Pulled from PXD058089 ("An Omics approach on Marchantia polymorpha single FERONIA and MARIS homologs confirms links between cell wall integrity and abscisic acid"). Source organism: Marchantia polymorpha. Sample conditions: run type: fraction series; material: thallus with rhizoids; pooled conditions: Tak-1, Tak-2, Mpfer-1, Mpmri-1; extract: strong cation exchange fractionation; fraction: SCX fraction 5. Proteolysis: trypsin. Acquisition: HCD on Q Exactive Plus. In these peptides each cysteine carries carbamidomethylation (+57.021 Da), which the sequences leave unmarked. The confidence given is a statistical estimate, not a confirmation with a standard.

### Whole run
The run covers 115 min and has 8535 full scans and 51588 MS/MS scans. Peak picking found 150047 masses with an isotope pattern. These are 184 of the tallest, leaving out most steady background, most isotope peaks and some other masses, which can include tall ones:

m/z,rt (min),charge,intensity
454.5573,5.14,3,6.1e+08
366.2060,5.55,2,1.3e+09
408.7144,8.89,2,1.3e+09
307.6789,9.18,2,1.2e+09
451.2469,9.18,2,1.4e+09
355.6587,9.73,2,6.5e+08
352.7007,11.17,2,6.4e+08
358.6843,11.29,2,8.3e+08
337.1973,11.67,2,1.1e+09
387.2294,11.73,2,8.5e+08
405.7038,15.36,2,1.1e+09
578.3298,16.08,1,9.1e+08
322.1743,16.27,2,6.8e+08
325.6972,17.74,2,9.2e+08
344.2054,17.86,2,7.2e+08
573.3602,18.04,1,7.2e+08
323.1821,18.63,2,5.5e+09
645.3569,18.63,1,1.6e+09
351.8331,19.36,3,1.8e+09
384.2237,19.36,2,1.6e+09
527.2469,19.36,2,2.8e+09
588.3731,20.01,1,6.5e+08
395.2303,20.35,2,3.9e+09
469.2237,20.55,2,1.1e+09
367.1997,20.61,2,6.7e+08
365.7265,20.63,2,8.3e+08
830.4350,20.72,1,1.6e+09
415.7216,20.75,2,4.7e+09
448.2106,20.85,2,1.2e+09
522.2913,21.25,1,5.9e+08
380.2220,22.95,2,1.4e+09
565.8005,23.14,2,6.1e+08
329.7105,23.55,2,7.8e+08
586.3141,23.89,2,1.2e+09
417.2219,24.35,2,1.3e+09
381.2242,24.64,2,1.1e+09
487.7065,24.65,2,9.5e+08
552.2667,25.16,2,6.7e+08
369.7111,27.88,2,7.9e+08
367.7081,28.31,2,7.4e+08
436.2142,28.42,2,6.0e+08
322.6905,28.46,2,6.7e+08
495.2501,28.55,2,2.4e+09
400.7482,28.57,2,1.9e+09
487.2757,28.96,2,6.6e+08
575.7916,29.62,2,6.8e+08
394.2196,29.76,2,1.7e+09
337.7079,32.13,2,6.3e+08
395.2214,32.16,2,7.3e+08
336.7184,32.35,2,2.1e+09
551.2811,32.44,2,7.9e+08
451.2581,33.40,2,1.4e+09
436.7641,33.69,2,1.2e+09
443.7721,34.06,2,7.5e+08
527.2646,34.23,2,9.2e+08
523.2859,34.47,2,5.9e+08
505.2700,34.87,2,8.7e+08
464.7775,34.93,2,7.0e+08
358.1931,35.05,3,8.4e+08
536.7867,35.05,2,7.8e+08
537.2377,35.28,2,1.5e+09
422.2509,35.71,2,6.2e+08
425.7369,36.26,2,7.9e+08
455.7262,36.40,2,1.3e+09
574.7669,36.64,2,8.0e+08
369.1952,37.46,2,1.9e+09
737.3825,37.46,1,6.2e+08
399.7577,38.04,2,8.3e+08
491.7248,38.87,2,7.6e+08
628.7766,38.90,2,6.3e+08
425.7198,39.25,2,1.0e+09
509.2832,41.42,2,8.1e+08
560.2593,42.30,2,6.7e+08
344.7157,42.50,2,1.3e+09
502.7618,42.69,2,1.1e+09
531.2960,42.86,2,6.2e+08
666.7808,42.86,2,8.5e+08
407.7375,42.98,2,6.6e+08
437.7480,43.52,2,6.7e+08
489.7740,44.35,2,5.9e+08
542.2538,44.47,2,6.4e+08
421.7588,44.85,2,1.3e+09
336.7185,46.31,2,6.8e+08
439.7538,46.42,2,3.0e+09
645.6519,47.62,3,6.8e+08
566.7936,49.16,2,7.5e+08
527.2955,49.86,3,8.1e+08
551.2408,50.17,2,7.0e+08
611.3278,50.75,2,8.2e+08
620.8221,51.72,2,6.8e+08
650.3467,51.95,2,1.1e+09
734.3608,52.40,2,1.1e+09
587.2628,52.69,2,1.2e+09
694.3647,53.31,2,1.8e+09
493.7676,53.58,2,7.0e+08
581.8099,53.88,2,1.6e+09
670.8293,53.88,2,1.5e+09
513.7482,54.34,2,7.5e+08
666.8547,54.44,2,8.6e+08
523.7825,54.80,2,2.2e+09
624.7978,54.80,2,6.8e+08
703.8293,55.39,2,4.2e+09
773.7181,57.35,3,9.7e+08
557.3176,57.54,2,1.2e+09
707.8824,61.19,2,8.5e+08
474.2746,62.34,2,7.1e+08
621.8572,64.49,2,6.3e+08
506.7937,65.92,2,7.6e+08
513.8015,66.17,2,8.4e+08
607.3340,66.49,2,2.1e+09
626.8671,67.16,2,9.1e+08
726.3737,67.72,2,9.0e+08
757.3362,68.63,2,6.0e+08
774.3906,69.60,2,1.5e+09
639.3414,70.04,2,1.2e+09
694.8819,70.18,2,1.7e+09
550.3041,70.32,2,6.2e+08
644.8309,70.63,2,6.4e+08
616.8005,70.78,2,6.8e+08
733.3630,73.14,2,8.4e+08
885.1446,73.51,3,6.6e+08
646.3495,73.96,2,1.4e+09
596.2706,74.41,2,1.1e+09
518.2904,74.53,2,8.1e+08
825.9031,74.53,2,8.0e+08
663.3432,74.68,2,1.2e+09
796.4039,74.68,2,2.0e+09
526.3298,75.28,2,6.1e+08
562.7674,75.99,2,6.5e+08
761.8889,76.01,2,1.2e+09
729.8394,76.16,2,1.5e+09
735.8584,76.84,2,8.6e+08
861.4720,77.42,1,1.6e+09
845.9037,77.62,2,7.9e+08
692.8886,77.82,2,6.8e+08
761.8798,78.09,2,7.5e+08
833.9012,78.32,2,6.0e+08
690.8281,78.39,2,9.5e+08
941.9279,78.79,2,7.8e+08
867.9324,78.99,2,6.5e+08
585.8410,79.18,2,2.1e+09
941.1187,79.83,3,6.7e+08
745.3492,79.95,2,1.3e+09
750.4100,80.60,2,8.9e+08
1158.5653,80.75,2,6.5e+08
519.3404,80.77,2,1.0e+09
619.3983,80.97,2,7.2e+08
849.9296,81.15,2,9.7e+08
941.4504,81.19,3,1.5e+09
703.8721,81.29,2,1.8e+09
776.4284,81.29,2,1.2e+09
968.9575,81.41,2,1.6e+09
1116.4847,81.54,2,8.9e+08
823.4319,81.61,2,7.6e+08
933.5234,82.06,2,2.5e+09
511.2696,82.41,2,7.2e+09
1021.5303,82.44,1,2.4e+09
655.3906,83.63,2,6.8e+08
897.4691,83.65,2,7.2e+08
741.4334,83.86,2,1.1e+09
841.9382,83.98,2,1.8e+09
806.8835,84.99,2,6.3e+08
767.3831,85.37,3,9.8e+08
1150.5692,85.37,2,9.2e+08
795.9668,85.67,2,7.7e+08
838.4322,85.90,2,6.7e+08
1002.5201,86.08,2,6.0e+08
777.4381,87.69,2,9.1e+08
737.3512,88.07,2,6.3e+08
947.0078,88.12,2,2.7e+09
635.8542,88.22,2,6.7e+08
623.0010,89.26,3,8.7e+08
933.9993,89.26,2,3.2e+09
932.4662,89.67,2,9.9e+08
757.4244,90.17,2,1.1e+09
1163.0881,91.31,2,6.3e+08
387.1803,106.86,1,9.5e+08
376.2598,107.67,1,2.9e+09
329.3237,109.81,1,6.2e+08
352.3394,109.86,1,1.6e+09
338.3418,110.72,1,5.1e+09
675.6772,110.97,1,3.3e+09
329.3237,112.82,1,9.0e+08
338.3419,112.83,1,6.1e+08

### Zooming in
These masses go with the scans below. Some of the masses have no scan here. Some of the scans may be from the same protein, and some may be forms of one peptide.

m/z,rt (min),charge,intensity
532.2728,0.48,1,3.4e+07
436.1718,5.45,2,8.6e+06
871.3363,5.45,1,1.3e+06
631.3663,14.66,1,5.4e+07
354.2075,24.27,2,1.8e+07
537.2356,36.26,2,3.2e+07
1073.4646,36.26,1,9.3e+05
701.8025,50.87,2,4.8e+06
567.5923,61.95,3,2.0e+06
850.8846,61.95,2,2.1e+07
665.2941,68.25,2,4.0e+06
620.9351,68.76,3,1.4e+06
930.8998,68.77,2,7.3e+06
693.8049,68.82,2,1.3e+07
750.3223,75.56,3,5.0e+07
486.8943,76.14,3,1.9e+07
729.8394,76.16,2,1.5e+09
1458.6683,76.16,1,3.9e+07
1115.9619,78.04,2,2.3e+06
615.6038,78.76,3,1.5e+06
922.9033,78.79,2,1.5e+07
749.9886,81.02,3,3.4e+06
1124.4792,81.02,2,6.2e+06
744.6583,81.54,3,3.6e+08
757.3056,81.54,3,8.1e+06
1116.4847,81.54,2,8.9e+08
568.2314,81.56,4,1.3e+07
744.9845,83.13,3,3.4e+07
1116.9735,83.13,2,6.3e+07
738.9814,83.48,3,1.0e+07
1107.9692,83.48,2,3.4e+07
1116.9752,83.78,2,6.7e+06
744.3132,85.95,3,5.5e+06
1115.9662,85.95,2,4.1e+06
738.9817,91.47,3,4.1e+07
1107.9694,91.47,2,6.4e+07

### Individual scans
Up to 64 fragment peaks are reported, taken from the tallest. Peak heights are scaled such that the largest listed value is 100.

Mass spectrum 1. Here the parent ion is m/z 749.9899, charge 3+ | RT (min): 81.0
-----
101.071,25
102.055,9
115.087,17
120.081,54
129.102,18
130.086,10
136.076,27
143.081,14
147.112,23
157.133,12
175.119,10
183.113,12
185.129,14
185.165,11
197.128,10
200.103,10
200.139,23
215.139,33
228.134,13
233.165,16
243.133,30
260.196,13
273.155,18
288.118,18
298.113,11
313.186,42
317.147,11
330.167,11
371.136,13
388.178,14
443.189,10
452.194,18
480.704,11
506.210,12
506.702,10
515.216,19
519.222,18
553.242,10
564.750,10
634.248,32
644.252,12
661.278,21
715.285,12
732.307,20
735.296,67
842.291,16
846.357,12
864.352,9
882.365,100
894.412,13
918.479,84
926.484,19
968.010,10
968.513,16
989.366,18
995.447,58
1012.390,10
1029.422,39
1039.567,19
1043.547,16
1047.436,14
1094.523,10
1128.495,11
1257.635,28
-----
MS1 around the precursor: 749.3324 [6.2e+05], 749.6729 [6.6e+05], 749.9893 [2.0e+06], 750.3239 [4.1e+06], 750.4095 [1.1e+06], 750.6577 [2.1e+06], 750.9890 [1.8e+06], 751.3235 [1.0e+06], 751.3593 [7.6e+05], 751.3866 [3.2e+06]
What it could be:
1) QVCCIANGGSVLFTDM[Oxidation]DGCK [90%]
Protein: Uncharacterized protein (AXG93_2193s1040, A0A176VRI4)
Assigned peaks: y1 = 147.112, y6^2+ = 371.136, y7 = 842.291, y8 = 989.366, b2 = 228.134, b5 = 661.278, b6 = 732.307, b7 = 846.357, b10 = 1047.436, y1-H2O = 129.102, y1-NH3 = 130.086, b5-NH3 = 644.252, b6-NH3 = 715.285, b10-H2O = 1029.422, b11-H2O = 1128.495, a1 = 101.071, a2 = 200.139, F immonium = 120.081

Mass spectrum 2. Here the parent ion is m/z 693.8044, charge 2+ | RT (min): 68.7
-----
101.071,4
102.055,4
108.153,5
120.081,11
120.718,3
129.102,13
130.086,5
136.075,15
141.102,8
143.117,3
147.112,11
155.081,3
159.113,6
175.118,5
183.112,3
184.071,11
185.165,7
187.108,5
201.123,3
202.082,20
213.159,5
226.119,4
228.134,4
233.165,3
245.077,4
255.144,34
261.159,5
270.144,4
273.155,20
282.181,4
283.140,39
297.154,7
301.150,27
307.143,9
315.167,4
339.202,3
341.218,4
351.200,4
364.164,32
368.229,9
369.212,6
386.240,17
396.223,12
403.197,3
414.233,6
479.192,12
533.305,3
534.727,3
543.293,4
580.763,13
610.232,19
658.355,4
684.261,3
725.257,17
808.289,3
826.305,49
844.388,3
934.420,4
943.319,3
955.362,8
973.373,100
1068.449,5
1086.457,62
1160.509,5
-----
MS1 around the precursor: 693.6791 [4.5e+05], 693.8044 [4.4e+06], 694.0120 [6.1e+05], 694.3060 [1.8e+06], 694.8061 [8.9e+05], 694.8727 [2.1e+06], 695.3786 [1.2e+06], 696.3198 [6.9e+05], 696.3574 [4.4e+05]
What it could be:
1) GGSVLFTDMDGCK [99%]
Protein: Uncharacterized protein (AXG93_2193s1040, A0A176VRI4)
Assigned peaks: y1 = 147.112, y2 = 307.143, y3 = 364.164, y4 = 479.192, y5 = 610.232, y6 = 725.257, y7 = 826.305, y8 = 973.373, y9 = 1086.457, b3 = 202.082, b4 = 301.150, b5 = 414.233, y1-H2O = 129.102, y1-NH3 = 130.086, y7-H2O = 808.289, y8-H2O = 955.362, y9-H2O = 1068.449, y9-H2O^2+ = 534.727, b3-H2O = 184.071, b4-H2O = 283.140, b5-H2O = 396.223, b6-H2O = 543.293, a4 = 273.155, a5 = 386.240, internal-SV-CO = 159.113, internal-VL-CO = 185.165, internal-SV = 187.108, internal-VL = 213.159, internal-LF-CO = 233.165, internal-LF = 261.159, F immonium = 120.081

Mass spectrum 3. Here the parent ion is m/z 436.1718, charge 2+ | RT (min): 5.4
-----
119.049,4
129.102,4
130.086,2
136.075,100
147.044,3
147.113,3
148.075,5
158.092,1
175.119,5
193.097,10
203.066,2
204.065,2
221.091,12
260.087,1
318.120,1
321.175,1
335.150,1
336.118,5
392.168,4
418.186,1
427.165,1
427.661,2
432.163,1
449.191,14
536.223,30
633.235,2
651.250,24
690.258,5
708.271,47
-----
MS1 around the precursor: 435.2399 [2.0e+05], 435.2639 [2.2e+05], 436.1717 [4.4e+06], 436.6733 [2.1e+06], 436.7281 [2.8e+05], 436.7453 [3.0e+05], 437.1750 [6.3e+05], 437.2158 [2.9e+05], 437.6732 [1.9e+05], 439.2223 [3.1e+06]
What it could be:
1) YGDSGGCR [99%]
Protein: Uncharacterized protein (AXG93_2193s1040, A0A176VRI4)
Assigned peaks: y1 = 175.119, y2 = 335.150, y3 = 392.168, y4 = 449.191, y5 = 536.223, y6 = 651.250, y7 = 708.271, b2 = 221.091, b3 = 336.118, y1-NH3 = 158.092, y2-NH3 = 318.120, y4-NH3 = 432.163, y6-H2O = 633.235, y7-H2O = 690.258, a2 = 193.097, p-H2O^2+ = 427.165, p-NH3^2+ = 427.661, internal-DS = 203.066, internal-GDS = 260.087, Y immonium = 136.075

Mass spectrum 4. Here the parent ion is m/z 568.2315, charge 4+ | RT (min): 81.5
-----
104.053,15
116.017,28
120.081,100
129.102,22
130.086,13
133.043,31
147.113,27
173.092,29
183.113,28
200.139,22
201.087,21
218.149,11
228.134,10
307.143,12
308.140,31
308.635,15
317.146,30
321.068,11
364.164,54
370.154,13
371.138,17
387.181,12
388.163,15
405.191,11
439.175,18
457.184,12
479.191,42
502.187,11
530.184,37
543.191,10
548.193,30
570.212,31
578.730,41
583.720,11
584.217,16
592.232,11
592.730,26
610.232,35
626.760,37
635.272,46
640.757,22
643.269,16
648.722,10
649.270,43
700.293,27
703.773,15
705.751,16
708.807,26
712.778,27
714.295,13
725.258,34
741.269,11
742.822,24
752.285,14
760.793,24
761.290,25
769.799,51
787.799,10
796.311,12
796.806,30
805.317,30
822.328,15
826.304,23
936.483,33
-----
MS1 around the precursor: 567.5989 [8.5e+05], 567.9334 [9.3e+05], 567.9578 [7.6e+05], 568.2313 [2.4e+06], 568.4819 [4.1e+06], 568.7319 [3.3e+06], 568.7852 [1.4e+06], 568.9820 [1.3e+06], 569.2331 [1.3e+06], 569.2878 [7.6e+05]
What it could be: not identified

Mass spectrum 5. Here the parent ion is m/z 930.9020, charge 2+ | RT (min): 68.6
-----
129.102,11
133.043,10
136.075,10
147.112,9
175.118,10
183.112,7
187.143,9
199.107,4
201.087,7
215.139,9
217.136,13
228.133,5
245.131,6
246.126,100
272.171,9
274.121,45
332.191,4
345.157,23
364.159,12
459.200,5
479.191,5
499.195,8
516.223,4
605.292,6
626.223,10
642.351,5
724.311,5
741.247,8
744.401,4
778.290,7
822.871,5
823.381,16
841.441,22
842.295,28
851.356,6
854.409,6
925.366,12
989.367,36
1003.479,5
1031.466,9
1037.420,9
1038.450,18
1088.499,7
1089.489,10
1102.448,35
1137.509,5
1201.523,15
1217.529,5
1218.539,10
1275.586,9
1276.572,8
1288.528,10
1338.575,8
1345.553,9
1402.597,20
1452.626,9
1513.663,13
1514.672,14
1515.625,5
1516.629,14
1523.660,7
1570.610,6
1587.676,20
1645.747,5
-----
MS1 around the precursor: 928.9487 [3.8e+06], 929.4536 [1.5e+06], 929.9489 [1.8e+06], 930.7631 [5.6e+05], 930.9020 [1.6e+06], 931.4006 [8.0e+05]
Against scan 1, the neutral mass is about 387.16 Da lighter. Recurring here: scan 1's y1, y7 and y8. Moved by the same mass: that scan's b5 to 274.121 (b2 here), b6 to 345.157 (b3 here), b7 to 459.200 (b4 here).
What it could be:
1) CIANGGSVLFTDM[Oxidation]DGCK [99%]
Protein: Uncharacterized protein (AXG93_2193s1040, A0A176VRI4)
Assigned peaks: y1 = 147.112, y3 = 364.159, y4 = 479.191, y5 = 626.223, y6 = 741.247, y7 = 842.295, y8 = 989.367, y9 = 1102.448, y10 = 1201.523, y11 = 1288.528, y12 = 1345.553, y13 = 1402.597, y14 = 1516.629, y15 = 1587.676, b2 = 274.121, b3 = 345.157, b4 = 459.200, b5 = 516.223, y1-H2O = 129.102, y8-CH4SO = 925.366, y9-CH4SO = 1038.450, y14-CH4SO = 1452.626, b5-NH3 = 499.195, b9-H2O = 854.409, b12-NH3 = 1218.539, a1 = 133.043, a2 = 246.126

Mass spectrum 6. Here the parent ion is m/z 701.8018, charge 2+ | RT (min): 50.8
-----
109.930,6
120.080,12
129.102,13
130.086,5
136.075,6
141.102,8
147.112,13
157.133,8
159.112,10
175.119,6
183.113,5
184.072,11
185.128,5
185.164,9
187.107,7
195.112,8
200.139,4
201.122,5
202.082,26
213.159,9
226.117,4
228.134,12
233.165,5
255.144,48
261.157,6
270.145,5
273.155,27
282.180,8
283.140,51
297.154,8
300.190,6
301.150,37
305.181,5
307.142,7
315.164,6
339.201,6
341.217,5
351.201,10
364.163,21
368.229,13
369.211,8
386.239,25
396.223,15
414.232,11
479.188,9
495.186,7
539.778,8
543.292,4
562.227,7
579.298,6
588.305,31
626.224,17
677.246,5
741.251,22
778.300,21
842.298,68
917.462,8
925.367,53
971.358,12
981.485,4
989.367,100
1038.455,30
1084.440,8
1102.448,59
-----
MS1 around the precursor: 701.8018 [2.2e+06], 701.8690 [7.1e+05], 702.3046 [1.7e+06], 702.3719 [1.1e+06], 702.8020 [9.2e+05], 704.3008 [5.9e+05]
Against scan 2, this peptide measures about 15.99 Da heavier. Shared peaks include scan 2's b3, b4, b5, y1, y2, y3 and y4. Moved by the same mass: scan 2's y5 to 626.224, y6 to 741.251, y7 to 842.298, y8 to 989.367, y9 to 1102.448.
What it could be:
1) GGSVLFTDM[Oxidation]DGCK [99%]
Protein: Uncharacterized protein (AXG93_2193s1040, A0A176VRI4)
Assigned peaks: y1 = 147.112, y2 = 307.142, y3 = 364.163, y4 = 479.188, y5 = 626.224, y6 = 741.251, y7 = 842.298, y8 = 989.367, y8^2+ = 495.186, y9 = 1102.448, b3 = 202.082, b4 = 301.150, b5 = 414.232, y1-H2O = 129.102, y1-NH3 = 130.086, y5-CH4SO = 562.227, y7-CH4SO = 778.300, y8-CH4SO = 925.367, y8-H2O = 971.358, y9-CH4SO = 1038.455, y9-H2O = 1084.440, b3-H2O = 184.072, b4-H2O = 283.140, b5-H2O = 396.223, b6-H2O = 543.292, a4 = 273.155, a5 = 386.239, internal-SV-CO = 159.112, internal-VL-CO = 185.164, internal-SV = 187.107, internal-VL = 213.159, internal-LF-CO = 233.165, internal-LF = 261.157, internal-SVL-H2O = 282.180, internal-SVL = 300.190, F immonium = 120.080

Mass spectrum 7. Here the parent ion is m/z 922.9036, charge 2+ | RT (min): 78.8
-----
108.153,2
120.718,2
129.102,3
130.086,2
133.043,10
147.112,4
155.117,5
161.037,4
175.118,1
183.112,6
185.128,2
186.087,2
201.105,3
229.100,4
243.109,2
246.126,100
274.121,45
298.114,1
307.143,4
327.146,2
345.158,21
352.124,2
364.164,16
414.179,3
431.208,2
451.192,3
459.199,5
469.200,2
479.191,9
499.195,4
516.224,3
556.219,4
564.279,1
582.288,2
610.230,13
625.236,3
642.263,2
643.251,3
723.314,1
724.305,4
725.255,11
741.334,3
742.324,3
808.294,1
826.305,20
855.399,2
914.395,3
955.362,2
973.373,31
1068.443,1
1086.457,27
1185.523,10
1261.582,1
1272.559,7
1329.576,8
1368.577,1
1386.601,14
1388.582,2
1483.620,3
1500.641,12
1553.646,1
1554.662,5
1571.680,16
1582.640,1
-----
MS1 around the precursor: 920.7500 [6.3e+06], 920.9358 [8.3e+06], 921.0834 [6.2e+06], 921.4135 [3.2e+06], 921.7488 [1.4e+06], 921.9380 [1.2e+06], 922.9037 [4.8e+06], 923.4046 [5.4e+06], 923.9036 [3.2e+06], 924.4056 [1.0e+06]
Against scan 5, this peptide measures about 16.00 Da lighter. Shared peaks include scan 5's b2, b3, b4, b5, y1, y3 and y4. Moved by the same mass: scan 5's y5 to 610.230, y6 to 725.255, y7 to 826.305, y8 to 973.373, y9 to 1086.457.
What it could be:
1) CIANGGSVLFTDMDGCK [99%]
Protein: Uncharacterized protein (AXG93_2193s1040, A0A176VRI4)
Assigned peaks: y1 = 147.112, y2 = 307.143, y3 = 364.164, y4 = 479.191, y5 = 610.230, y6 = 725.255, y7 = 826.305, y8 = 973.373, y9 = 1086.457, y10 = 1185.523, y11 = 1272.559, y12 = 1329.576, y13 = 1386.601, y14 = 1500.641, y15 = 1571.680, b2 = 274.121, b3 = 345.158, b4 = 459.199, b5 = 516.224, y1-H2O = 129.102, y1-NH3 = 130.086, y7-H2O = 808.294, y8-H2O = 955.362, y9-H2O = 1068.443, y13-H2O = 1368.577, y14-NH3 = 1483.620, y15-NH3 = 1554.662, b3-H2O = 327.146, b5-NH3 = 499.195, b6-NH3 = 556.219, b7-H2O = 642.263, b7-NH3 = 643.251, b8-H2O = 741.334, b8-NH3 = 742.324, b9-NH3 = 855.399, a1 = 133.043, a2 = 246.126, a4 = 431.208, p-NH3^2+ = 914.395, internal-IA = 185.128, internal-AN = 186.087, internal-ANG = 243.109

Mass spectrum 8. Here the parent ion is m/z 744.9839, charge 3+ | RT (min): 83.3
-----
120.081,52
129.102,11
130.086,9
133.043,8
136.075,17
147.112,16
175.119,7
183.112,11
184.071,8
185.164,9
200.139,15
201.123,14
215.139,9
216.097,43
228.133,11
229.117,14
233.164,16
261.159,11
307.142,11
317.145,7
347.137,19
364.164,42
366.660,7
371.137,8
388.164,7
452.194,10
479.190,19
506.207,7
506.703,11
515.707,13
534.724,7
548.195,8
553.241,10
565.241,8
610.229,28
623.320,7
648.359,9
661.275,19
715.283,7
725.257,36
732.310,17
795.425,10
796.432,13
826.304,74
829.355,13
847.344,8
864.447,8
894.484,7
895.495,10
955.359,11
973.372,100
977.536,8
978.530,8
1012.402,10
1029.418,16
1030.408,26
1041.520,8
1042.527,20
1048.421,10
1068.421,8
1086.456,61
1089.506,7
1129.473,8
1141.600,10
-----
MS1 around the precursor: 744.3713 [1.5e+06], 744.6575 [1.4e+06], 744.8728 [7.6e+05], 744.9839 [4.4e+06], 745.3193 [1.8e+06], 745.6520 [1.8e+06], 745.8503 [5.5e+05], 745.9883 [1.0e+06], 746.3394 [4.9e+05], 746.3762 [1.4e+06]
Relative to scan 1, this peptide measures about 15.02 Da lighter. Shared peaks include that scan's b2, b5, b6 and y1.
What it could be:
1) QVCCIAN[Deamidated]GGSVLFTDMDGCK [90%]
Protein: Uncharacterized protein (AXG93_2193s1040, A0A176VRI4)
Assigned peaks: y1 = 147.112, y2 = 307.142, y3 = 364.164, y4 = 479.190, y5 = 610.229, y6 = 725.257, y7 = 826.304, y8 = 973.372, y9 = 1086.456, b2 = 228.133, b3 = 388.164, b4 = 548.195, b5 = 661.275, b6 = 732.310, b7 = 847.344, b10 = 1048.421, y1-H2O = 129.102, y1-NH3 = 130.086, y3-NH3 = 347.137, y8-H2O = 955.359, y9-H2O^2+ = 534.724, b3-NH3 = 371.137, b6-NH3 = 715.283, b10-H2O = 1030.408, b11-H2O = 1129.473, a2 = 200.139, internal-LF-CO = 233.164, internal-LF = 261.159, F immonium = 120.081, C(cam) immonium = 133.043

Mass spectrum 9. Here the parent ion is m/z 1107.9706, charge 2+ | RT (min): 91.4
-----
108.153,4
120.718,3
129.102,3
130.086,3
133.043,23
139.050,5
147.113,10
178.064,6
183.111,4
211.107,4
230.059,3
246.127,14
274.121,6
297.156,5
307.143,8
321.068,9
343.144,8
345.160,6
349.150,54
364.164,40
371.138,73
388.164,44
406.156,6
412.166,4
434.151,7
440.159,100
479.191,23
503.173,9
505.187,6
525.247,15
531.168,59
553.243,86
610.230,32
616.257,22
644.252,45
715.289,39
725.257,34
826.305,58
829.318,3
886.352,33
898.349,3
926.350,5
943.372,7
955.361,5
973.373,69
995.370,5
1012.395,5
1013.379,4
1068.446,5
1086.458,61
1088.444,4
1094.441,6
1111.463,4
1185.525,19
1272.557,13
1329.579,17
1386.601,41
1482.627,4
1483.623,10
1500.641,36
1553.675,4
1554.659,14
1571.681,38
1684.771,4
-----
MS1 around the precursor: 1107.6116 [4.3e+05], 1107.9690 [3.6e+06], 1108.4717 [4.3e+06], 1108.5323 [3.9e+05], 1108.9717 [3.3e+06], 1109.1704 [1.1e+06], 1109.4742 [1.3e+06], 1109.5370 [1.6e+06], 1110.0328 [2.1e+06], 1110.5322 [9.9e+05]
Compared with scan 8, the neutral mass is about 18.00 Da lighter. Recurring here: scan 8's y2, y3, y4, y5, y6, y7, y8 and y9.
What it could be:
1) [Gln->pyro-Glu]-QVCCIANGGSVLFTDMDGCK [99%]
Protein: Uncharacterized protein (AXG93_2193s1040, A0A176VRI4)
Assigned peaks: y1 = 147.113, y2 = 307.143, y3 = 364.164, y4 = 479.191, y5 = 610.230, y6 = 725.257, y7 = 826.305, y8 = 973.373, y9 = 1086.458, y10 = 1185.525, y11 = 1272.557, y12 = 1329.579, y13 = 1386.601, y14 = 1500.641, y15 = 1571.681, y16 = 1684.771, b2 = 211.107, b3 = 371.138, b4 = 531.168, b5 = 644.252, b6 = 715.289, b8 = 886.352, b9 = 943.372, y1-H2O = 129.102, y1-NH3 = 130.086, y8-H2O = 955.361, y9-H2O = 1068.446, y14-H2O = 1482.627, y14-NH3 = 1483.623, y15-H2O = 1553.675, y15-NH3 = 1554.659, b9-NH3 = 926.350, b10-H2O = 1012.395, b10-NH3 = 1013.379, b11-H2O = 1111.463, a2 = 183.111, a3 = 343.144, a4 = 503.173, a5 = 616.257, internal-CI-CO = 246.127, internal-CI = 274.121, internal-CC = 321.068, internal-CIA = 345.160, internal-CCI = 434.151, internal-CCIA = 505.187, C(cam) immonium = 133.043

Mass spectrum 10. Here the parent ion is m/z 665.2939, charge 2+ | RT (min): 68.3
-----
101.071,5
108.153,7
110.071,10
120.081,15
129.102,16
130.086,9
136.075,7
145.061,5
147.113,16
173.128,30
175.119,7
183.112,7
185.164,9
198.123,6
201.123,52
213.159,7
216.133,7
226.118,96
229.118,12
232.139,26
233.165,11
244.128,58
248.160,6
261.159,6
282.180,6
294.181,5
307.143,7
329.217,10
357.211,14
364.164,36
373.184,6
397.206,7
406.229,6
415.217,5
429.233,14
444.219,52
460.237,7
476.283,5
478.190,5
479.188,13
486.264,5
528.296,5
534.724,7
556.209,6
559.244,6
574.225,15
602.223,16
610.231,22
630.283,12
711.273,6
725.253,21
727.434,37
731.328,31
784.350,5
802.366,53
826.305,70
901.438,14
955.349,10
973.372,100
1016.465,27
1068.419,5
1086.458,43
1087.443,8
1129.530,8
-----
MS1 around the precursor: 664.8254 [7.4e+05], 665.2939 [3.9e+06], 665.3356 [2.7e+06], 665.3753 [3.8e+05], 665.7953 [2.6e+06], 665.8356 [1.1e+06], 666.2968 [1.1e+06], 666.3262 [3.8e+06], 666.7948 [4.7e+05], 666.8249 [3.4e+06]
Against scan 2, this peptide measures about 57.02 Da lighter. Recurring here: that scan's y2, y3, y4, y5, y6, y7, y8 and y9. Moved by the same mass: that scan's b3 to 145.061 (b2 here), b4 to 244.128 (b3 here), b5 to 357.211 (b4 here).
What it could be:
1) GSVLFTDMDGCK [99%]
Protein: Uncharacterized protein (AXG93_2193s1040, A0A176VRI4)
Assigned peaks: y1 = 147.113, y2 = 307.143, y3 = 364.164, y4 = 479.188, y5 = 610.231, y6 = 725.253, y7 = 826.305, y8 = 973.372, y9 = 1086.458, b2 = 145.061, b3 = 244.128, b4 = 357.211, y1-H2O = 129.102, y1-NH3 = 130.086, y8-H2O^2+ = 478.190, y9-H2O^2+ = 534.724, b3-H2O = 226.118, a3 = 216.133, a4 = 329.217, internal-VL-CO = 185.164, internal-VL = 213.159, internal-LF-CO = 233.165, internal-LF = 261.159, F immonium = 120.081

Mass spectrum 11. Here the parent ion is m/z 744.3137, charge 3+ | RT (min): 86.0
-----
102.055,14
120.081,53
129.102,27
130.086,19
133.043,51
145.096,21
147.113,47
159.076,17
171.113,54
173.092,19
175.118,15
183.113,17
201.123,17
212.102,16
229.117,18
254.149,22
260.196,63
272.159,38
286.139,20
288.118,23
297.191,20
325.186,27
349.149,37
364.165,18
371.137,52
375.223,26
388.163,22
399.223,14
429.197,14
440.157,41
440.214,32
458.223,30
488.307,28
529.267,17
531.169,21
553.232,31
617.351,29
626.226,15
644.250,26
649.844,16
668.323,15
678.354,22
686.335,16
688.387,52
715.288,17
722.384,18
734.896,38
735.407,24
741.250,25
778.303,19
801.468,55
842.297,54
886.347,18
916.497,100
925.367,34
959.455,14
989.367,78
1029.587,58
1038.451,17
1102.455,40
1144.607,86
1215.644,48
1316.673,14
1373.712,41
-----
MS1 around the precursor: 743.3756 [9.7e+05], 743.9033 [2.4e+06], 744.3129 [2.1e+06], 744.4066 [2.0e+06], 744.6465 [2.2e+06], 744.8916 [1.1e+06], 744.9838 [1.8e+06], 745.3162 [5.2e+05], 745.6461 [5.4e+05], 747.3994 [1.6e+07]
Relative to scan 9, the neutral mass is about 15.99 Da heavier. The peaks in common include that scan's b3, b4, b5, b6, b8, y1 and y3. Moved by the same mass: that scan's y5 to 626.226, y6 to 741.250, y7 to 842.297, y8 to 989.367, y9 to 1102.455.
What it could be:
1) [Gln->pyro-Glu]-QVCCIANGGSVLFTDM[Oxidation]DGCK [99%]
Protein: Uncharacterized protein (AXG93_2193s1040, A0A176VRI4)
Assigned peaks: y1 = 147.113, y3 = 364.165, y5 = 626.226, y6 = 741.250, y7 = 842.297, y8 = 989.367, y9 = 1102.455, b3 = 371.137, b4 = 531.169, b5 = 644.250, b6 = 715.288, b8 = 886.347, y1-H2O = 129.102, y1-NH3 = 130.086, y7-CH4SO = 778.303, y9-CH4SO = 1038.451, b9-H2O = 925.367, a2 = 183.113, F immonium = 120.081, C(cam) immonium = 133.043

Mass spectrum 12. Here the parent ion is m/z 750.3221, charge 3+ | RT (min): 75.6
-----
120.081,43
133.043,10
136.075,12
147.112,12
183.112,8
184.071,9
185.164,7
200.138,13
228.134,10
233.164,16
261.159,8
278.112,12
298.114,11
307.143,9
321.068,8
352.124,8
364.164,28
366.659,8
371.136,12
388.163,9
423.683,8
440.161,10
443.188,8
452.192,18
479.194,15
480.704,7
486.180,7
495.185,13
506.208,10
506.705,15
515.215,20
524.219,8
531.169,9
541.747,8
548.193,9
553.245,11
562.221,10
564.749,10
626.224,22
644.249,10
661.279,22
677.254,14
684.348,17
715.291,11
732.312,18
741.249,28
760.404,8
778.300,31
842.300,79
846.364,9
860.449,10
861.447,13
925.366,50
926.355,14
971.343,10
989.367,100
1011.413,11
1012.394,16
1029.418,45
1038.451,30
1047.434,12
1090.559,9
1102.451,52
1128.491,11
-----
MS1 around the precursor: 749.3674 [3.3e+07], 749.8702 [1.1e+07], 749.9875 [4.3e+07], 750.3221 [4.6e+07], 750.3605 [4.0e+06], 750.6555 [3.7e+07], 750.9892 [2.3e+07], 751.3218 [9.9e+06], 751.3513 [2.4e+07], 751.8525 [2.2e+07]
What it could be:
1) QVCCIANGGSVLFTDM[Oxidation]DGCK as its M+1 isotope [99%]
Protein: Uncharacterized protein (AXG93_2193s1040, A0A176VRI4)
Assigned peaks: y1 = 147.112, y2 = 307.143, y3 = 364.164, y4 = 479.194, y5 = 626.224, y6 = 741.249, y6^2+ = 371.136, y7 = 842.300, y8 = 989.367, y8^2+ = 495.185, y9 = 1102.451, b2 = 228.134, b3 = 388.163, b4 = 548.193, b5 = 661.279, b6 = 732.312, b7 = 846.364, b10 = 1047.434, y6-CH4SO = 677.254, y7-CH4SO = 778.300, y8-CH4SO = 925.366, y8-H2O = 971.343, y8-H2O^2+ = 486.180, y9-CH4SO = 1038.451, b4-NH3 = 531.169, b5-NH3 = 644.249, b6-NH3 = 715.291, b10-H2O = 1029.418, b11-H2O = 1128.491, a2 = 200.138, internal-LF-CO = 233.164, internal-LF = 261.159, internal-CC = 321.068, F immonium = 120.081, C(cam) immonium = 133.043

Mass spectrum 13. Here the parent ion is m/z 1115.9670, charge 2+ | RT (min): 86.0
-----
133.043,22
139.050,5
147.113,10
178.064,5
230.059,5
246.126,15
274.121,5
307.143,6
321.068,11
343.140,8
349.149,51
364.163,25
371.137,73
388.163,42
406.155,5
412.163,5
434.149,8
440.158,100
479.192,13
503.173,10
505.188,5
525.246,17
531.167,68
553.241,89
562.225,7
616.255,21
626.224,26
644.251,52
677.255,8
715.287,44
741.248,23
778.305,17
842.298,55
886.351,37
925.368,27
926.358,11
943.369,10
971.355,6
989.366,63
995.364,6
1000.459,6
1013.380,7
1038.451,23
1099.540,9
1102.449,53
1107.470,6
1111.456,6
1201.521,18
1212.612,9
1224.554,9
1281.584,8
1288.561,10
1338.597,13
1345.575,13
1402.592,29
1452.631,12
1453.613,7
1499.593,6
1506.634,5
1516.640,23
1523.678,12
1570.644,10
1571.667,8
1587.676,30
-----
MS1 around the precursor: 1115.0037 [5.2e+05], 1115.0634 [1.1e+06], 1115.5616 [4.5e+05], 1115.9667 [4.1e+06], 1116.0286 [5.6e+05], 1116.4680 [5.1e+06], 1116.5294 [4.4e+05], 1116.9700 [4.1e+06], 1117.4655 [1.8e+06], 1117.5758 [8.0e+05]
The same neutral mass as scan 11, in a different charge state and at about the same time. Shared peaks include scan 11's b8, y1, y3, y5, y6, y7, y8 and y9.
What it could be:
1) [Gln->pyro-Glu]-QVCCIANGGSVLFTDM[Oxidation]DGCK [99%]
Protein: Uncharacterized protein (AXG93_2193s1040, A0A176VRI4)
Assigned peaks: y1 = 147.113, y2 = 307.143, y3 = 364.163, y4 = 479.192, y5 = 626.224, y6 = 741.248, y7 = 842.298, y8 = 989.366, y9 = 1102.449, y10 = 1201.521, y11 = 1288.561, y12 = 1345.575, y13 = 1402.592, y14 = 1516.640, y15 = 1587.676, b3 = 371.137, b4 = 531.167, b5 = 644.251, b6 = 715.287, b8 = 886.351, b9 = 943.369, y5-CH4SO = 562.225, y6-CH4SO = 677.255, y7-CH4SO = 778.305, y8-H2O = 971.355, y9-CH4SO = 1038.451, y13-CH4SO = 1338.597, y14-CH4SO = 1452.631, y15-CH4SO = 1523.678, y15-NH3 = 1570.644, b9-H2O = 925.368, b10-NH3 = 1013.380, b11-H2O = 1111.456, b12-H2O = 1224.554, a3 = 343.140, a4 = 503.173, a5 = 616.255, internal-CI-CO = 246.126, internal-CI = 274.121, internal-CC = 321.068, internal-CCI = 434.149, internal-CCIA = 505.188, C(cam) immonium = 133.043

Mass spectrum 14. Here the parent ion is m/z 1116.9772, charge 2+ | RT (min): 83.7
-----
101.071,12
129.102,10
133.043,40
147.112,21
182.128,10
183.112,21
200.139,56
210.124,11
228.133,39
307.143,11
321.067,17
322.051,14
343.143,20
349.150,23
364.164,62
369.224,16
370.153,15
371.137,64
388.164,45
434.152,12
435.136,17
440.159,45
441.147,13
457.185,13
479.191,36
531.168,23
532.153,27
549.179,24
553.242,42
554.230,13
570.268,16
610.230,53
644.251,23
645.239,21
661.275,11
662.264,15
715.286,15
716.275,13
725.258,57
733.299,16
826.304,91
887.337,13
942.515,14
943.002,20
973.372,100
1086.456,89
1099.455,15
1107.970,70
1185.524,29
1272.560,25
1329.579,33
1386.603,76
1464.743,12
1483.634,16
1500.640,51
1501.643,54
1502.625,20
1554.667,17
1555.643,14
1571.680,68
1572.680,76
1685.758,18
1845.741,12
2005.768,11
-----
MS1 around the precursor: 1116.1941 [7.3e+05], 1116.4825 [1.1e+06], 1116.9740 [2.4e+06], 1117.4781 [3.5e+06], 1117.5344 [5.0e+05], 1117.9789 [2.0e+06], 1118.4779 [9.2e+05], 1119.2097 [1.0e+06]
The same neutral mass and time as scan 8, whose y2, y3, y4, y5, y6, y7, y8 and y9 are here too. So it is probably the same peptide, though this scan can't settle it alone.
What it could be: none found

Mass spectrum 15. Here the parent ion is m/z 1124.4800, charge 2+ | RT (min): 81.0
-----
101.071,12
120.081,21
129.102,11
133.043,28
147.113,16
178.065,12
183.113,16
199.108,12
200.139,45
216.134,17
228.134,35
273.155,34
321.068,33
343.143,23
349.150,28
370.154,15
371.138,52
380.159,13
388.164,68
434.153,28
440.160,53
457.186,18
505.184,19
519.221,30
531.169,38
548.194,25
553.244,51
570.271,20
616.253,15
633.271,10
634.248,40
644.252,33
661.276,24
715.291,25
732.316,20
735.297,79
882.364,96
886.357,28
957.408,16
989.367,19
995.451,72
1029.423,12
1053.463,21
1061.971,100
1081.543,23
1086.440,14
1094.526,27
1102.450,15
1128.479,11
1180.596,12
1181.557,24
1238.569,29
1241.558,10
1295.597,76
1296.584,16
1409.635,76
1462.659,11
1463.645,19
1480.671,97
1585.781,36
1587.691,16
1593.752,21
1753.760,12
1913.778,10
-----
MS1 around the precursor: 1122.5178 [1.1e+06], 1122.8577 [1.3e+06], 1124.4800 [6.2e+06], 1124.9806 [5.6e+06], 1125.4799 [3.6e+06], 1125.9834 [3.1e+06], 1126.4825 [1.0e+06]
Same neutral mass as scan 1, at another charge and at about the same time. The peaks in common include scan 1's b2, b5, b6, y1 and y8.
What it could be:
1) QVCCIANGGSVLFTDM[Oxidation]DGCK [90%]
Protein: Uncharacterized protein (AXG93_2193s1040, A0A176VRI4)
Assigned peaks: y1 = 147.113, y8 = 989.367, y9 = 1102.450, b2 = 228.134, b3 = 388.164, b4 = 548.194, b5 = 661.276, b6 = 732.316, y1-H2O = 129.102, b3-H2O = 370.154, b3-NH3 = 371.138, b4-NH3 = 531.169, b5-NH3 = 644.252, b6-NH3 = 715.291, b8-NH3 = 886.357, b10-H2O = 1029.423, a1 = 101.071, a2 = 200.139, internal-CCI = 434.153, F immonium = 120.081, C(cam) immonium = 133.043

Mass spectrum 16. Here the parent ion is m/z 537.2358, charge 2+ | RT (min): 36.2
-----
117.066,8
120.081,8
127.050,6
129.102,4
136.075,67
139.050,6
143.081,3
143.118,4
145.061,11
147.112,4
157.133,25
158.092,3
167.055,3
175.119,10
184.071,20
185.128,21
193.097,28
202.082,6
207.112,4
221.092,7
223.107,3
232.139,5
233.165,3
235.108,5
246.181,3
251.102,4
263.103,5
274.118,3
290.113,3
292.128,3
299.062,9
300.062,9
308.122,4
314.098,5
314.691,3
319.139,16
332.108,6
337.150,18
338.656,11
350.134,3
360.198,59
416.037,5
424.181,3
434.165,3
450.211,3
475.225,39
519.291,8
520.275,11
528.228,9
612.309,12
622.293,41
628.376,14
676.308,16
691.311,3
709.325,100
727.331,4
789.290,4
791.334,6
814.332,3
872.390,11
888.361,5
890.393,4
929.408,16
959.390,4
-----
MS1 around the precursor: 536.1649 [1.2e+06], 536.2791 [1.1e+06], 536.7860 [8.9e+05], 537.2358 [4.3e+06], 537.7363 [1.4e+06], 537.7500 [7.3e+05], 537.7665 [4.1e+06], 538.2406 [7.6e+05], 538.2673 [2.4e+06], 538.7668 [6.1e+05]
What it could be:
1) GSGYSFN[Deamidated]GAGR [99%]
Protein: Uncharacterized protein (AXG93_2193s1040, A0A176VRI4)
Assigned peaks: y1 = 175.119, y2 = 232.139, y4 = 360.198, y5 = 475.225, y6 = 622.293, y7 = 709.325, y8 = 872.390, y9 = 929.408, b2 = 145.061, b3 = 202.082, y1-NH3 = 158.092, y7-H2O = 691.311, b2-H2O = 127.050, b3-H2O = 184.071, b5-H2O = 434.165, a2 = 117.066, p-H2O^2+ = 528.228, internal-GY-CO = 193.097, internal-SF-CO = 207.112, internal-GY = 221.092, internal-YS-CO = 223.107, internal-SF = 235.108, internal-YS = 251.102, internal-FN[Deamidated] = 263.103, internal-SGY-H2O = 290.113, internal-SGY = 308.122, internal-SFN[Deamidated] = 350.134, F immonium = 120.081, Y immonium = 136.075

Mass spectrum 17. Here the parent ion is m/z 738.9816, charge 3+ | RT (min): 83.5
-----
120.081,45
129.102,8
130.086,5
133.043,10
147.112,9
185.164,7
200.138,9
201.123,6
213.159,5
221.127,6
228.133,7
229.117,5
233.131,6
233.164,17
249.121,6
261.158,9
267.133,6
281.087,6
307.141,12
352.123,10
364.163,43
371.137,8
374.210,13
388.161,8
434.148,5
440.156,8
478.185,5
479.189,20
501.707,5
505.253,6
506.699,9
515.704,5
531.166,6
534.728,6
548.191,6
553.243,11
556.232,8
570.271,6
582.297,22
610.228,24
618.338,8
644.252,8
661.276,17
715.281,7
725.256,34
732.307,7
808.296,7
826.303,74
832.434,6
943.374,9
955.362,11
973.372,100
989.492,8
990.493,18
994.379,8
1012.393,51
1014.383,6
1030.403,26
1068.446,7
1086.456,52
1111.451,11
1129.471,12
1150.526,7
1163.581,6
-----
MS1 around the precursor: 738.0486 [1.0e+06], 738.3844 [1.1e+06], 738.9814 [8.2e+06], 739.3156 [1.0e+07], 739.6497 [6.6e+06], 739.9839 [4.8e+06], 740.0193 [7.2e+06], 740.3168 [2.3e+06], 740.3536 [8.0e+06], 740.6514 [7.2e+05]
Same neutral mass as scan 9, at another charge, but 8 min earlier. Recurring here: scan 9's y2, y3, y4, y5, y6, y7, y8 and y9.
What it could be:
1) [Gln->pyro-Glu]-QVCCIANGGSVLFTDMDGCK [99%]
Protein: Uncharacterized protein (AXG93_2193s1040, A0A176VRI4)
Assigned peaks: y1 = 147.112, y2 = 307.141, y3 = 364.163, y4 = 479.189, y5 = 610.228, y6 = 725.256, y7 = 826.303, y8 = 973.372, y9 = 1086.456, b3 = 371.137, b4 = 531.166, b5 = 644.252, b6 = 715.281, b9 = 943.374, b10 = 1030.403, b11 = 1129.471, y1-H2O = 129.102, y1-NH3 = 130.086, y7-H2O = 808.296, y8-H2O = 955.362, y8-H2O^2+ = 478.185, y9-H2O = 1068.446, y9-H2O^2+ = 534.728, b10-H2O = 1012.393, b11-H2O = 1111.451, internal-VL-CO = 185.164, internal-VL = 213.159, internal-FT-CO = 221.127, internal-LF-CO = 233.164, internal-FT = 249.121, internal-LF = 261.158, internal-CCI = 434.148, F immonium = 120.081, C(cam) immonium = 133.043

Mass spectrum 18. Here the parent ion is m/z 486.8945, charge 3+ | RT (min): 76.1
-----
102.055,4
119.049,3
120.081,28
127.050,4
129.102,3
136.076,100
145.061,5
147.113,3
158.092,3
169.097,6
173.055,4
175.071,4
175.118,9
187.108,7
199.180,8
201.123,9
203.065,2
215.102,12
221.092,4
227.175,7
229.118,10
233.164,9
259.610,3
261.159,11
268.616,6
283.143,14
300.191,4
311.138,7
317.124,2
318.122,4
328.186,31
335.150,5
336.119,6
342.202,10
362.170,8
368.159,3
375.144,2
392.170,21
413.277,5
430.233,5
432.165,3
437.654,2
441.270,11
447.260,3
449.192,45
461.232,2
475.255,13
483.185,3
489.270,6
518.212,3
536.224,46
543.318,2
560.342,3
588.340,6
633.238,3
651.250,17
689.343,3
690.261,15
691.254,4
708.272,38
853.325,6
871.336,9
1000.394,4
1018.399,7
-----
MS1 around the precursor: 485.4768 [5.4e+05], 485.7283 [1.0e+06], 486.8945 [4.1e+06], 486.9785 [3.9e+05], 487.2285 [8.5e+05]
Against scan 3, the neutral mass is about 587.33 Da heavier. Shared peaks include that scan's y1, y2, y3, y4, y5, y6 and y7.
What it could be:
1) VDIIFYGDSGGCR [99%]
Protein: Uncharacterized protein (AXG93_2193s1040, A0A176VRI4)
Assigned peaks: y1 = 175.118, y2 = 335.150, y3 = 392.170, y4 = 449.192, y5 = 536.224, y5^2+ = 268.616, y6 = 651.250, y7 = 708.272, y8 = 871.336, y9 = 1018.399, b2 = 215.102, b3 = 328.186, b4 = 441.270, b5 = 588.340, y1-NH3 = 158.092, y2-NH3 = 318.122, y3-NH3 = 375.144, y4-NH3 = 432.165, y5-H2O = 518.212, y5-H2O^2+ = 259.610, y6-H2O = 633.238, y6-H2O^2+ = 317.124, y7-H2O = 690.261, y8-H2O = 853.325, y9-H2O = 1000.394, a2 = 187.108, a3 = 300.191, a4 = 413.277, a5 = 560.342, internal-SG-H2O = 127.050, internal-SG = 145.061, internal-GD = 173.055, internal-DS-CO = 175.071, internal-II-CO = 199.180, internal-DI-CO = 201.123, internal-DS = 203.065, internal-YG = 221.092, internal-II = 227.175, internal-DI = 229.118, internal-IF-CO = 233.164, internal-IF = 261.159, internal-FY-CO = 283.143, internal-FY = 311.138, internal-YGD = 336.119, internal-DII = 342.202, internal-FYG = 368.159, internal-FYGD = 483.185, internal-DIIF = 489.270, F immonium = 120.081, Y immonium = 136.076

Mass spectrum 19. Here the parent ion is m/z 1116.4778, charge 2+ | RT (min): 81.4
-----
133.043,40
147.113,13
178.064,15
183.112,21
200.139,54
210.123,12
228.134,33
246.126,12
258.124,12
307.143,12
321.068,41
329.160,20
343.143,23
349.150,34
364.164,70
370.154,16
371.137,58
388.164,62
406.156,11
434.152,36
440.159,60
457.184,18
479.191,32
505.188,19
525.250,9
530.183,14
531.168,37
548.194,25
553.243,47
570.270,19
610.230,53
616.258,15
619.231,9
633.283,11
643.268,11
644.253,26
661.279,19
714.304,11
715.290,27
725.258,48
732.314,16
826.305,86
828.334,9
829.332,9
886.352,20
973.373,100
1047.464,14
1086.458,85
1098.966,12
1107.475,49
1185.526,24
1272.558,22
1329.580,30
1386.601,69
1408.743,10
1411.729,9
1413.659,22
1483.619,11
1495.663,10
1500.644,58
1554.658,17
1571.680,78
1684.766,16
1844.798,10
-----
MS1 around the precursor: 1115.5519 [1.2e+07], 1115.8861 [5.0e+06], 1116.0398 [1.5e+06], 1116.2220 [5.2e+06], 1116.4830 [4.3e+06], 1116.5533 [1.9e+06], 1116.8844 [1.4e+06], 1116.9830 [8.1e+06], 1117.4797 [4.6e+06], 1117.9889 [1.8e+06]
Relative to scan 8, this peptide measures about 0.99 Da lighter. Shared peaks include that scan's y2, y3, y4, y5, y6, y7, y8 and y9.
What it could be:
1) QVCCIANGGSVLFTDMDGCK [99%]
Protein: Uncharacterized protein (AXG93_2193s1040, A0A176VRI4)
Assigned peaks: y1 = 147.113, y2 = 307.143, y3 = 364.164, y4 = 479.191, y5 = 610.230, y6 = 725.258, y7 = 826.305, y8 = 973.373, y9 = 1086.458, y10 = 1185.526, y11 = 1272.558, y12 = 1329.580, y13 = 1386.601, y14 = 1500.644, y15 = 1571.680, y16 = 1684.766, y17 = 1844.798, b2 = 228.134, b3 = 388.164, b4 = 548.194, b5 = 661.279, b6 = 732.314, y14-NH3 = 1483.619, y15-NH3 = 1554.658, b2-H2O = 210.123, b3-H2O = 370.154, b3-NH3 = 371.137, b4-H2O = 530.183, b4-NH3 = 531.168, b5-H2O = 643.268, b5-NH3 = 644.253, b6-H2O = 714.304, b6-NH3 = 715.290, b7-NH3 = 829.332, b8-NH3 = 886.352, a2 = 200.139, a5 = 633.283, p-H2O^2+ = 1107.475, internal-CC = 321.068, internal-CCI = 434.152, internal-CCIA = 505.188, C(cam) immonium = 133.043

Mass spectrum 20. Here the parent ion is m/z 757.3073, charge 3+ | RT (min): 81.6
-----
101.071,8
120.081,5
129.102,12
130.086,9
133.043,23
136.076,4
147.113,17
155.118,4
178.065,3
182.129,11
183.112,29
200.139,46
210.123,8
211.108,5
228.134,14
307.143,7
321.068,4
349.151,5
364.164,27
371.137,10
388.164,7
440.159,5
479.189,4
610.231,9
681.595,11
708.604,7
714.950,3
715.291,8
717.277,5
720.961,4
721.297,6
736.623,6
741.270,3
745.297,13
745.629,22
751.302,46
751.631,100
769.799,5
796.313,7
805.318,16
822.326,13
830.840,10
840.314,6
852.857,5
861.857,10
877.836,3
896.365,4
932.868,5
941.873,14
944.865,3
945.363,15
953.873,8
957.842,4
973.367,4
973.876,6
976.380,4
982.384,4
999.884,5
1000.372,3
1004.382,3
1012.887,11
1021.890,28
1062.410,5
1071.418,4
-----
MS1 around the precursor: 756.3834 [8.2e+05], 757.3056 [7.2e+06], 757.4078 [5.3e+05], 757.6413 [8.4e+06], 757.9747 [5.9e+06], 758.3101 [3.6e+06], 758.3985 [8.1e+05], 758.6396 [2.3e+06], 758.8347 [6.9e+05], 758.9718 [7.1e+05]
Relative to scan 19, this peptide measures about 37.96 Da heavier. Recurring here: that scan's b2, b3, y1, y2, y3, y4 and y5.
What it could be:
1) QVCCIANGGSVLFTDMDGCK, carrying a calcium ion in place of two protons (+37.947 Da) at an undetermined site [90%]
Protein: Uncharacterized protein (AXG93_2193s1040, A0A176VRI4)
Assigned peaks: y1 = 147.113, y2 = 307.143, y3 = 364.164, y4 = 479.189, y5 = 610.231, y14^2+ = 769.799, y15^2+ = 805.318, y16^2+ = 861.857, y17^2+ = 941.873, y18^2+ = 1021.890, y18^3+ = 681.595, y19^2+ = 1071.418, b2 = 228.134, b3 = 388.164, y1-H2O = 129.102, y1-NH3 = 130.086, y15-H2O^2+ = 796.313, y16-H2O^2+ = 852.857, y17-H2O^2+ = 932.868, y18-H2O^2+ = 1012.887, y19-H2O^2+ = 1062.410, b2-H2O = 210.123, b2-NH3 = 211.108, b3-NH3 = 371.137, b6-NH3 = 715.291, a1 = 101.071, a2 = 200.139, p-H2O^3+ = 751.302, p-NH3^3+ = 751.631, internal-CC = 321.068, F immonium = 120.081, C(cam) immonium = 133.043

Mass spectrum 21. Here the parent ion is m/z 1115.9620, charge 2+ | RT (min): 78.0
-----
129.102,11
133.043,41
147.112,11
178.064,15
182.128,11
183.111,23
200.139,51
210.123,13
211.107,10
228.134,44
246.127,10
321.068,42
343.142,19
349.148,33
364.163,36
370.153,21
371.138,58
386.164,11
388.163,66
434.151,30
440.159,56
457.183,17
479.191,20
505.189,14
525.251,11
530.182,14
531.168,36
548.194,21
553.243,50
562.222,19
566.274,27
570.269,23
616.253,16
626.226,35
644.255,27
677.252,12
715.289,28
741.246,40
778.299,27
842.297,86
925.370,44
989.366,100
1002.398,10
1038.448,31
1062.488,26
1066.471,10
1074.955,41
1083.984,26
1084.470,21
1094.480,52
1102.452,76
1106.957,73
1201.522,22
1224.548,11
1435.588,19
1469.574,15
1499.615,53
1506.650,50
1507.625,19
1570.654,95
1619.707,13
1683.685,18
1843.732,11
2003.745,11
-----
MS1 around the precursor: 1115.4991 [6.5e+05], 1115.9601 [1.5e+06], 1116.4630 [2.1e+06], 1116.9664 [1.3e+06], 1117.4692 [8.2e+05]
Same neutral mass as scan 11, in a different charge state, but 8 min earlier. The peaks in common include that scan's b6, y1, y3, y5, y6, y7, y8 and y9.
What it could be:
1) [Gln->pyro-Glu]-QVCCIANGGSVLFTDM[Oxidation]DGCK [99%]
Protein: Uncharacterized protein (AXG93_2193s1040, A0A176VRI4)
Assigned peaks: y1 = 147.112, y3 = 364.163, y4 = 479.191, y5 = 626.226, y6 = 741.246, y7 = 842.297, y8 = 989.366, y9 = 1102.452, y10 = 1201.522, b2 = 211.107, b3 = 371.138, b4 = 531.168, b5 = 644.255, b6 = 715.289, y1-H2O = 129.102, y6-CH4SO = 677.252, y7-CH4SO = 778.299, y9-CH4SO = 1038.448, y14-NH3 = 1499.615, y15-NH3 = 1570.654, y18-NH3^2+ = 1002.398, b9-H2O = 925.370, b12-H2O = 1224.548, a2 = 183.111, a3 = 343.142, a5 = 616.253, p-H2O^2+ = 1106.957, internal-CC = 321.068, internal-CCI = 434.151, internal-CCIA = 505.189, C(cam) immonium = 133.043

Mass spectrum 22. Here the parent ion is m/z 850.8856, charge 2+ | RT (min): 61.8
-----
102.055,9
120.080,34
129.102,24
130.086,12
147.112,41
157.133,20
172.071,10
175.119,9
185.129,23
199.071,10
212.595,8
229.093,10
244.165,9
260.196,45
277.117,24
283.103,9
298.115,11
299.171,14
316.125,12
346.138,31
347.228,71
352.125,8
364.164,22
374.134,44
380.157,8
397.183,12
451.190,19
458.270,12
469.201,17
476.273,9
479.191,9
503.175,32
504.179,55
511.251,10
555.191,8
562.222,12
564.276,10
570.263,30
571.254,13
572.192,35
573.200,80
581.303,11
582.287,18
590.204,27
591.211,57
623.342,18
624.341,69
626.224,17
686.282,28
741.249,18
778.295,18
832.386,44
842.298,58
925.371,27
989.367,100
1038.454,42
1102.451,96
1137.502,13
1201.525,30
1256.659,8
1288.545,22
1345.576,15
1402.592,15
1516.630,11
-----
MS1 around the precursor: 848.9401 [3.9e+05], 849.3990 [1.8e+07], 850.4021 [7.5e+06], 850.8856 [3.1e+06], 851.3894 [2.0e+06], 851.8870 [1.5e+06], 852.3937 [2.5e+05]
Against scan 5, this peptide measures about 160.03 Da lighter. Shared peaks include that scan's y7, y8, y9, y10, y11, y12, y13 and y14. Shifted by that mass: that scan's b3 to 185.129 (b2 here), b4 to 299.171 (b3 here).
What it could be:
1) IANGGSVLFTDM[Oxidation]DGCK [99%]
Protein: Uncharacterized protein (AXG93_2193s1040, A0A176VRI4)
Assigned peaks: y1 = 147.112, y3 = 364.164, y4 = 479.191, y5 = 626.224, y6 = 741.249, y7 = 842.298, y8 = 989.367, y9 = 1102.451, y10 = 1201.525, y11 = 1288.545, y12 = 1345.576, y13 = 1402.592, y14 = 1516.630, b2 = 185.129, b3 = 299.171, y1-H2O = 129.102, y1-NH3 = 130.086, y8-CH4SO = 925.371, y9-CH4SO = 1038.454, b7-H2O = 581.303, b7-NH3 = 582.287, a2 = 157.133, internal-NGG = 229.093, internal-NGGS = 316.125, F immonium = 120.080

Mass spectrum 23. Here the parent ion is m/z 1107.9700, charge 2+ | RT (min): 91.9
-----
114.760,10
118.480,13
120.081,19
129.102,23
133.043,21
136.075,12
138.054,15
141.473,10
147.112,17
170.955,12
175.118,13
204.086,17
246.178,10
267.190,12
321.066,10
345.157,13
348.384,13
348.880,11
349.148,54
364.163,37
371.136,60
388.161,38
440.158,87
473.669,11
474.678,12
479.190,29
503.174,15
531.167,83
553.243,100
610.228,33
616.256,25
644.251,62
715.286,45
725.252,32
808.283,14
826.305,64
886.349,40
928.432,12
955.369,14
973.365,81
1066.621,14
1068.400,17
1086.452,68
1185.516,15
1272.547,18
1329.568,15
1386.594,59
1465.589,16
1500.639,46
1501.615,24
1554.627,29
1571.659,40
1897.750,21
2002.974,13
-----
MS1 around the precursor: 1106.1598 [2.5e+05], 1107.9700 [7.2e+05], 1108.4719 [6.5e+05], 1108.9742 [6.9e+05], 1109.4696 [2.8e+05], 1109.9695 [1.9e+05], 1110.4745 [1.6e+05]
The same precursor as scan 9. Shared peaks include that scan's y8, y9, y10, y11, y12, y13, y14 and y15.
What it could be:
1) [Gln->pyro-Glu]-QVCCIANGGSVLFTDMDGCK [99%]
Protein: Uncharacterized protein (AXG93_2193s1040, A0A176VRI4)
Assigned peaks: y1 = 147.112, y3 = 364.163, y4 = 479.190, y5 = 610.228, y6 = 725.252, y7 = 826.305, y8 = 973.365, y9 = 1086.452, y10 = 1185.516, y11 = 1272.547, y12 = 1329.568, y13 = 1386.594, y14 = 1500.639, y15 = 1571.659, b3 = 371.136, b4 = 531.167, b5 = 644.251, b6 = 715.286, b8 = 886.349, y1-H2O = 129.102, y7-H2O = 808.283, y8-H2O = 955.369, y15-NH3 = 1554.627, a4 = 503.174, a5 = 616.256, internal-CC = 321.066, internal-CIA = 345.157, F immonium = 120.081, C(cam) immonium = 133.043

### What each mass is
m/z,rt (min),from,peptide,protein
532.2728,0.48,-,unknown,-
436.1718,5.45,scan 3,YGDSGGCR,Uncharacterized protein (A0A176VRI4)
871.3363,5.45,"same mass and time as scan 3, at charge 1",YGDSGGCR,Uncharacterized protein (A0A176VRI4)
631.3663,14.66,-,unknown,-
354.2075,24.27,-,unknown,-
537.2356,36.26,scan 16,GSGYSFN[Deamidated]GAGR,Uncharacterized protein (A0A176VRI4)
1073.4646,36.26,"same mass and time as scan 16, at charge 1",GSGYSFN[Deamidated]GAGR,Uncharacterized protein (A0A176VRI4)
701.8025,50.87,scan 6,GGSVLFTDM[Oxidation]DGCK,Uncharacterized protein (A0A176VRI4)
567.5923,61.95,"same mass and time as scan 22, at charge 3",IANGGSVLFTDM[Oxidation]DGCK,Uncharacterized protein (A0A176VRI4)
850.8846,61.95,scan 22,IANGGSVLFTDM[Oxidation]DGCK,Uncharacterized protein (A0A176VRI4)
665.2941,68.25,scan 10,GSVLFTDMDGCK,Uncharacterized protein (A0A176VRI4)
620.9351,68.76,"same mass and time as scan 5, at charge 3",CIANGGSVLFTDM[Oxidation]DGCK,Uncharacterized protein (A0A176VRI4)
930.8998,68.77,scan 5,CIANGGSVLFTDM[Oxidation]DGCK,Uncharacterized protein (A0A176VRI4)
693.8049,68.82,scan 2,GGSVLFTDMDGCK,Uncharacterized protein (A0A176VRI4)
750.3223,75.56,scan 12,QVCCIANGGSVLFTDM[Oxidation]DGCK as its M+1 isotope,Uncharacterized protein (A0A176VRI4)
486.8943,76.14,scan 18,VDIIFYGDSGGCR,Uncharacterized protein (A0A176VRI4)
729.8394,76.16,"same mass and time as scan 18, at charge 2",VDIIFYGDSGGCR,Uncharacterized protein (A0A176VRI4)
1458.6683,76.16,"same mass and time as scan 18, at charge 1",VDIIFYGDSGGCR,Uncharacterized protein (A0A176VRI4)
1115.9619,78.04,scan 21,[Gln->pyro-Glu]-QVCCIANGGSVLFTDM[Oxidation]DGCK,Uncharacterized protein (A0A176VRI4)
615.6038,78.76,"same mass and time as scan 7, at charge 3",CIANGGSVLFTDMDGCK,Uncharacterized protein (A0A176VRI4)
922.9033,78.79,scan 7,CIANGGSVLFTDMDGCK,Uncharacterized protein (A0A176VRI4)
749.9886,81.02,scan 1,QVCCIANGGSVLFTDM[Oxidation]DGCK,Uncharacterized protein (A0A176VRI4)
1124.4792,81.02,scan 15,QVCCIANGGSVLFTDM[Oxidation]DGCK,Uncharacterized protein (A0A176VRI4)
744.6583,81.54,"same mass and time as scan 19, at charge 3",QVCCIANGGSVLFTDMDGCK,Uncharacterized protein (A0A176VRI4)
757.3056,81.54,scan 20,QVCCIANGGSVLFTDMDGCK with a calcium ion in place of two protons (+37.947 Da); the site is not settled,Uncharacterized protein (A0A176VRI4)
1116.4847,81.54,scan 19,QVCCIANGGSVLFTDMDGCK,Uncharacterized protein (A0A176VRI4)
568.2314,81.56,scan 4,unknown,-
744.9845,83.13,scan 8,QVCCIAN[Deamidated]GGSVLFTDMDGCK,Uncharacterized protein (A0A176VRI4)
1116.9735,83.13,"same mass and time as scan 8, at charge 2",QVCCIAN[Deamidated]GGSVLFTDMDGCK,Uncharacterized protein (A0A176VRI4)
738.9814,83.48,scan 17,[Gln->pyro-Glu]-QVCCIANGGSVLFTDMDGCK,Uncharacterized protein (A0A176VRI4)
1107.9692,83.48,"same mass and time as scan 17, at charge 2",[Gln->pyro-Glu]-QVCCIANGGSVLFTDMDGCK,Uncharacterized protein (A0A176VRI4)
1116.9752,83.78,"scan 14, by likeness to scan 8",QVCCIAN[Deamidated]GGSVLFTDMDGCK,Uncharacterized protein (A0A176VRI4)
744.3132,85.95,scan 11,[Gln->pyro-Glu]-QVCCIANGGSVLFTDM[Oxidation]DGCK,Uncharacterized protein (A0A176VRI4)
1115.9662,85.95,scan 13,[Gln->pyro-Glu]-QVCCIANGGSVLFTDM[Oxidation]DGCK,Uncharacterized protein (A0A176VRI4)
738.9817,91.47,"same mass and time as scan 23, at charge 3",[Gln->pyro-Glu]-QVCCIANGGSVLFTDMDGCK,Uncharacterized protein (A0A176VRI4)
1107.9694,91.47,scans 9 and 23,[Gln->pyro-Glu]-QVCCIANGGSVLFTDMDGCK,Uncharacterized protein (A0A176VRI4)

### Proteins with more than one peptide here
- Scans 1, 2, 3, 5, 6, 7, 8, 9, 10, 11, 12, 13, 15, 16, 17, 18, 19, 20, 21, 22 and 23: 8 peptides of Uncharacterized protein (AXG93_2193s1040, A0A176VRI4). These scans cover residues 28-71 of its 322 residues.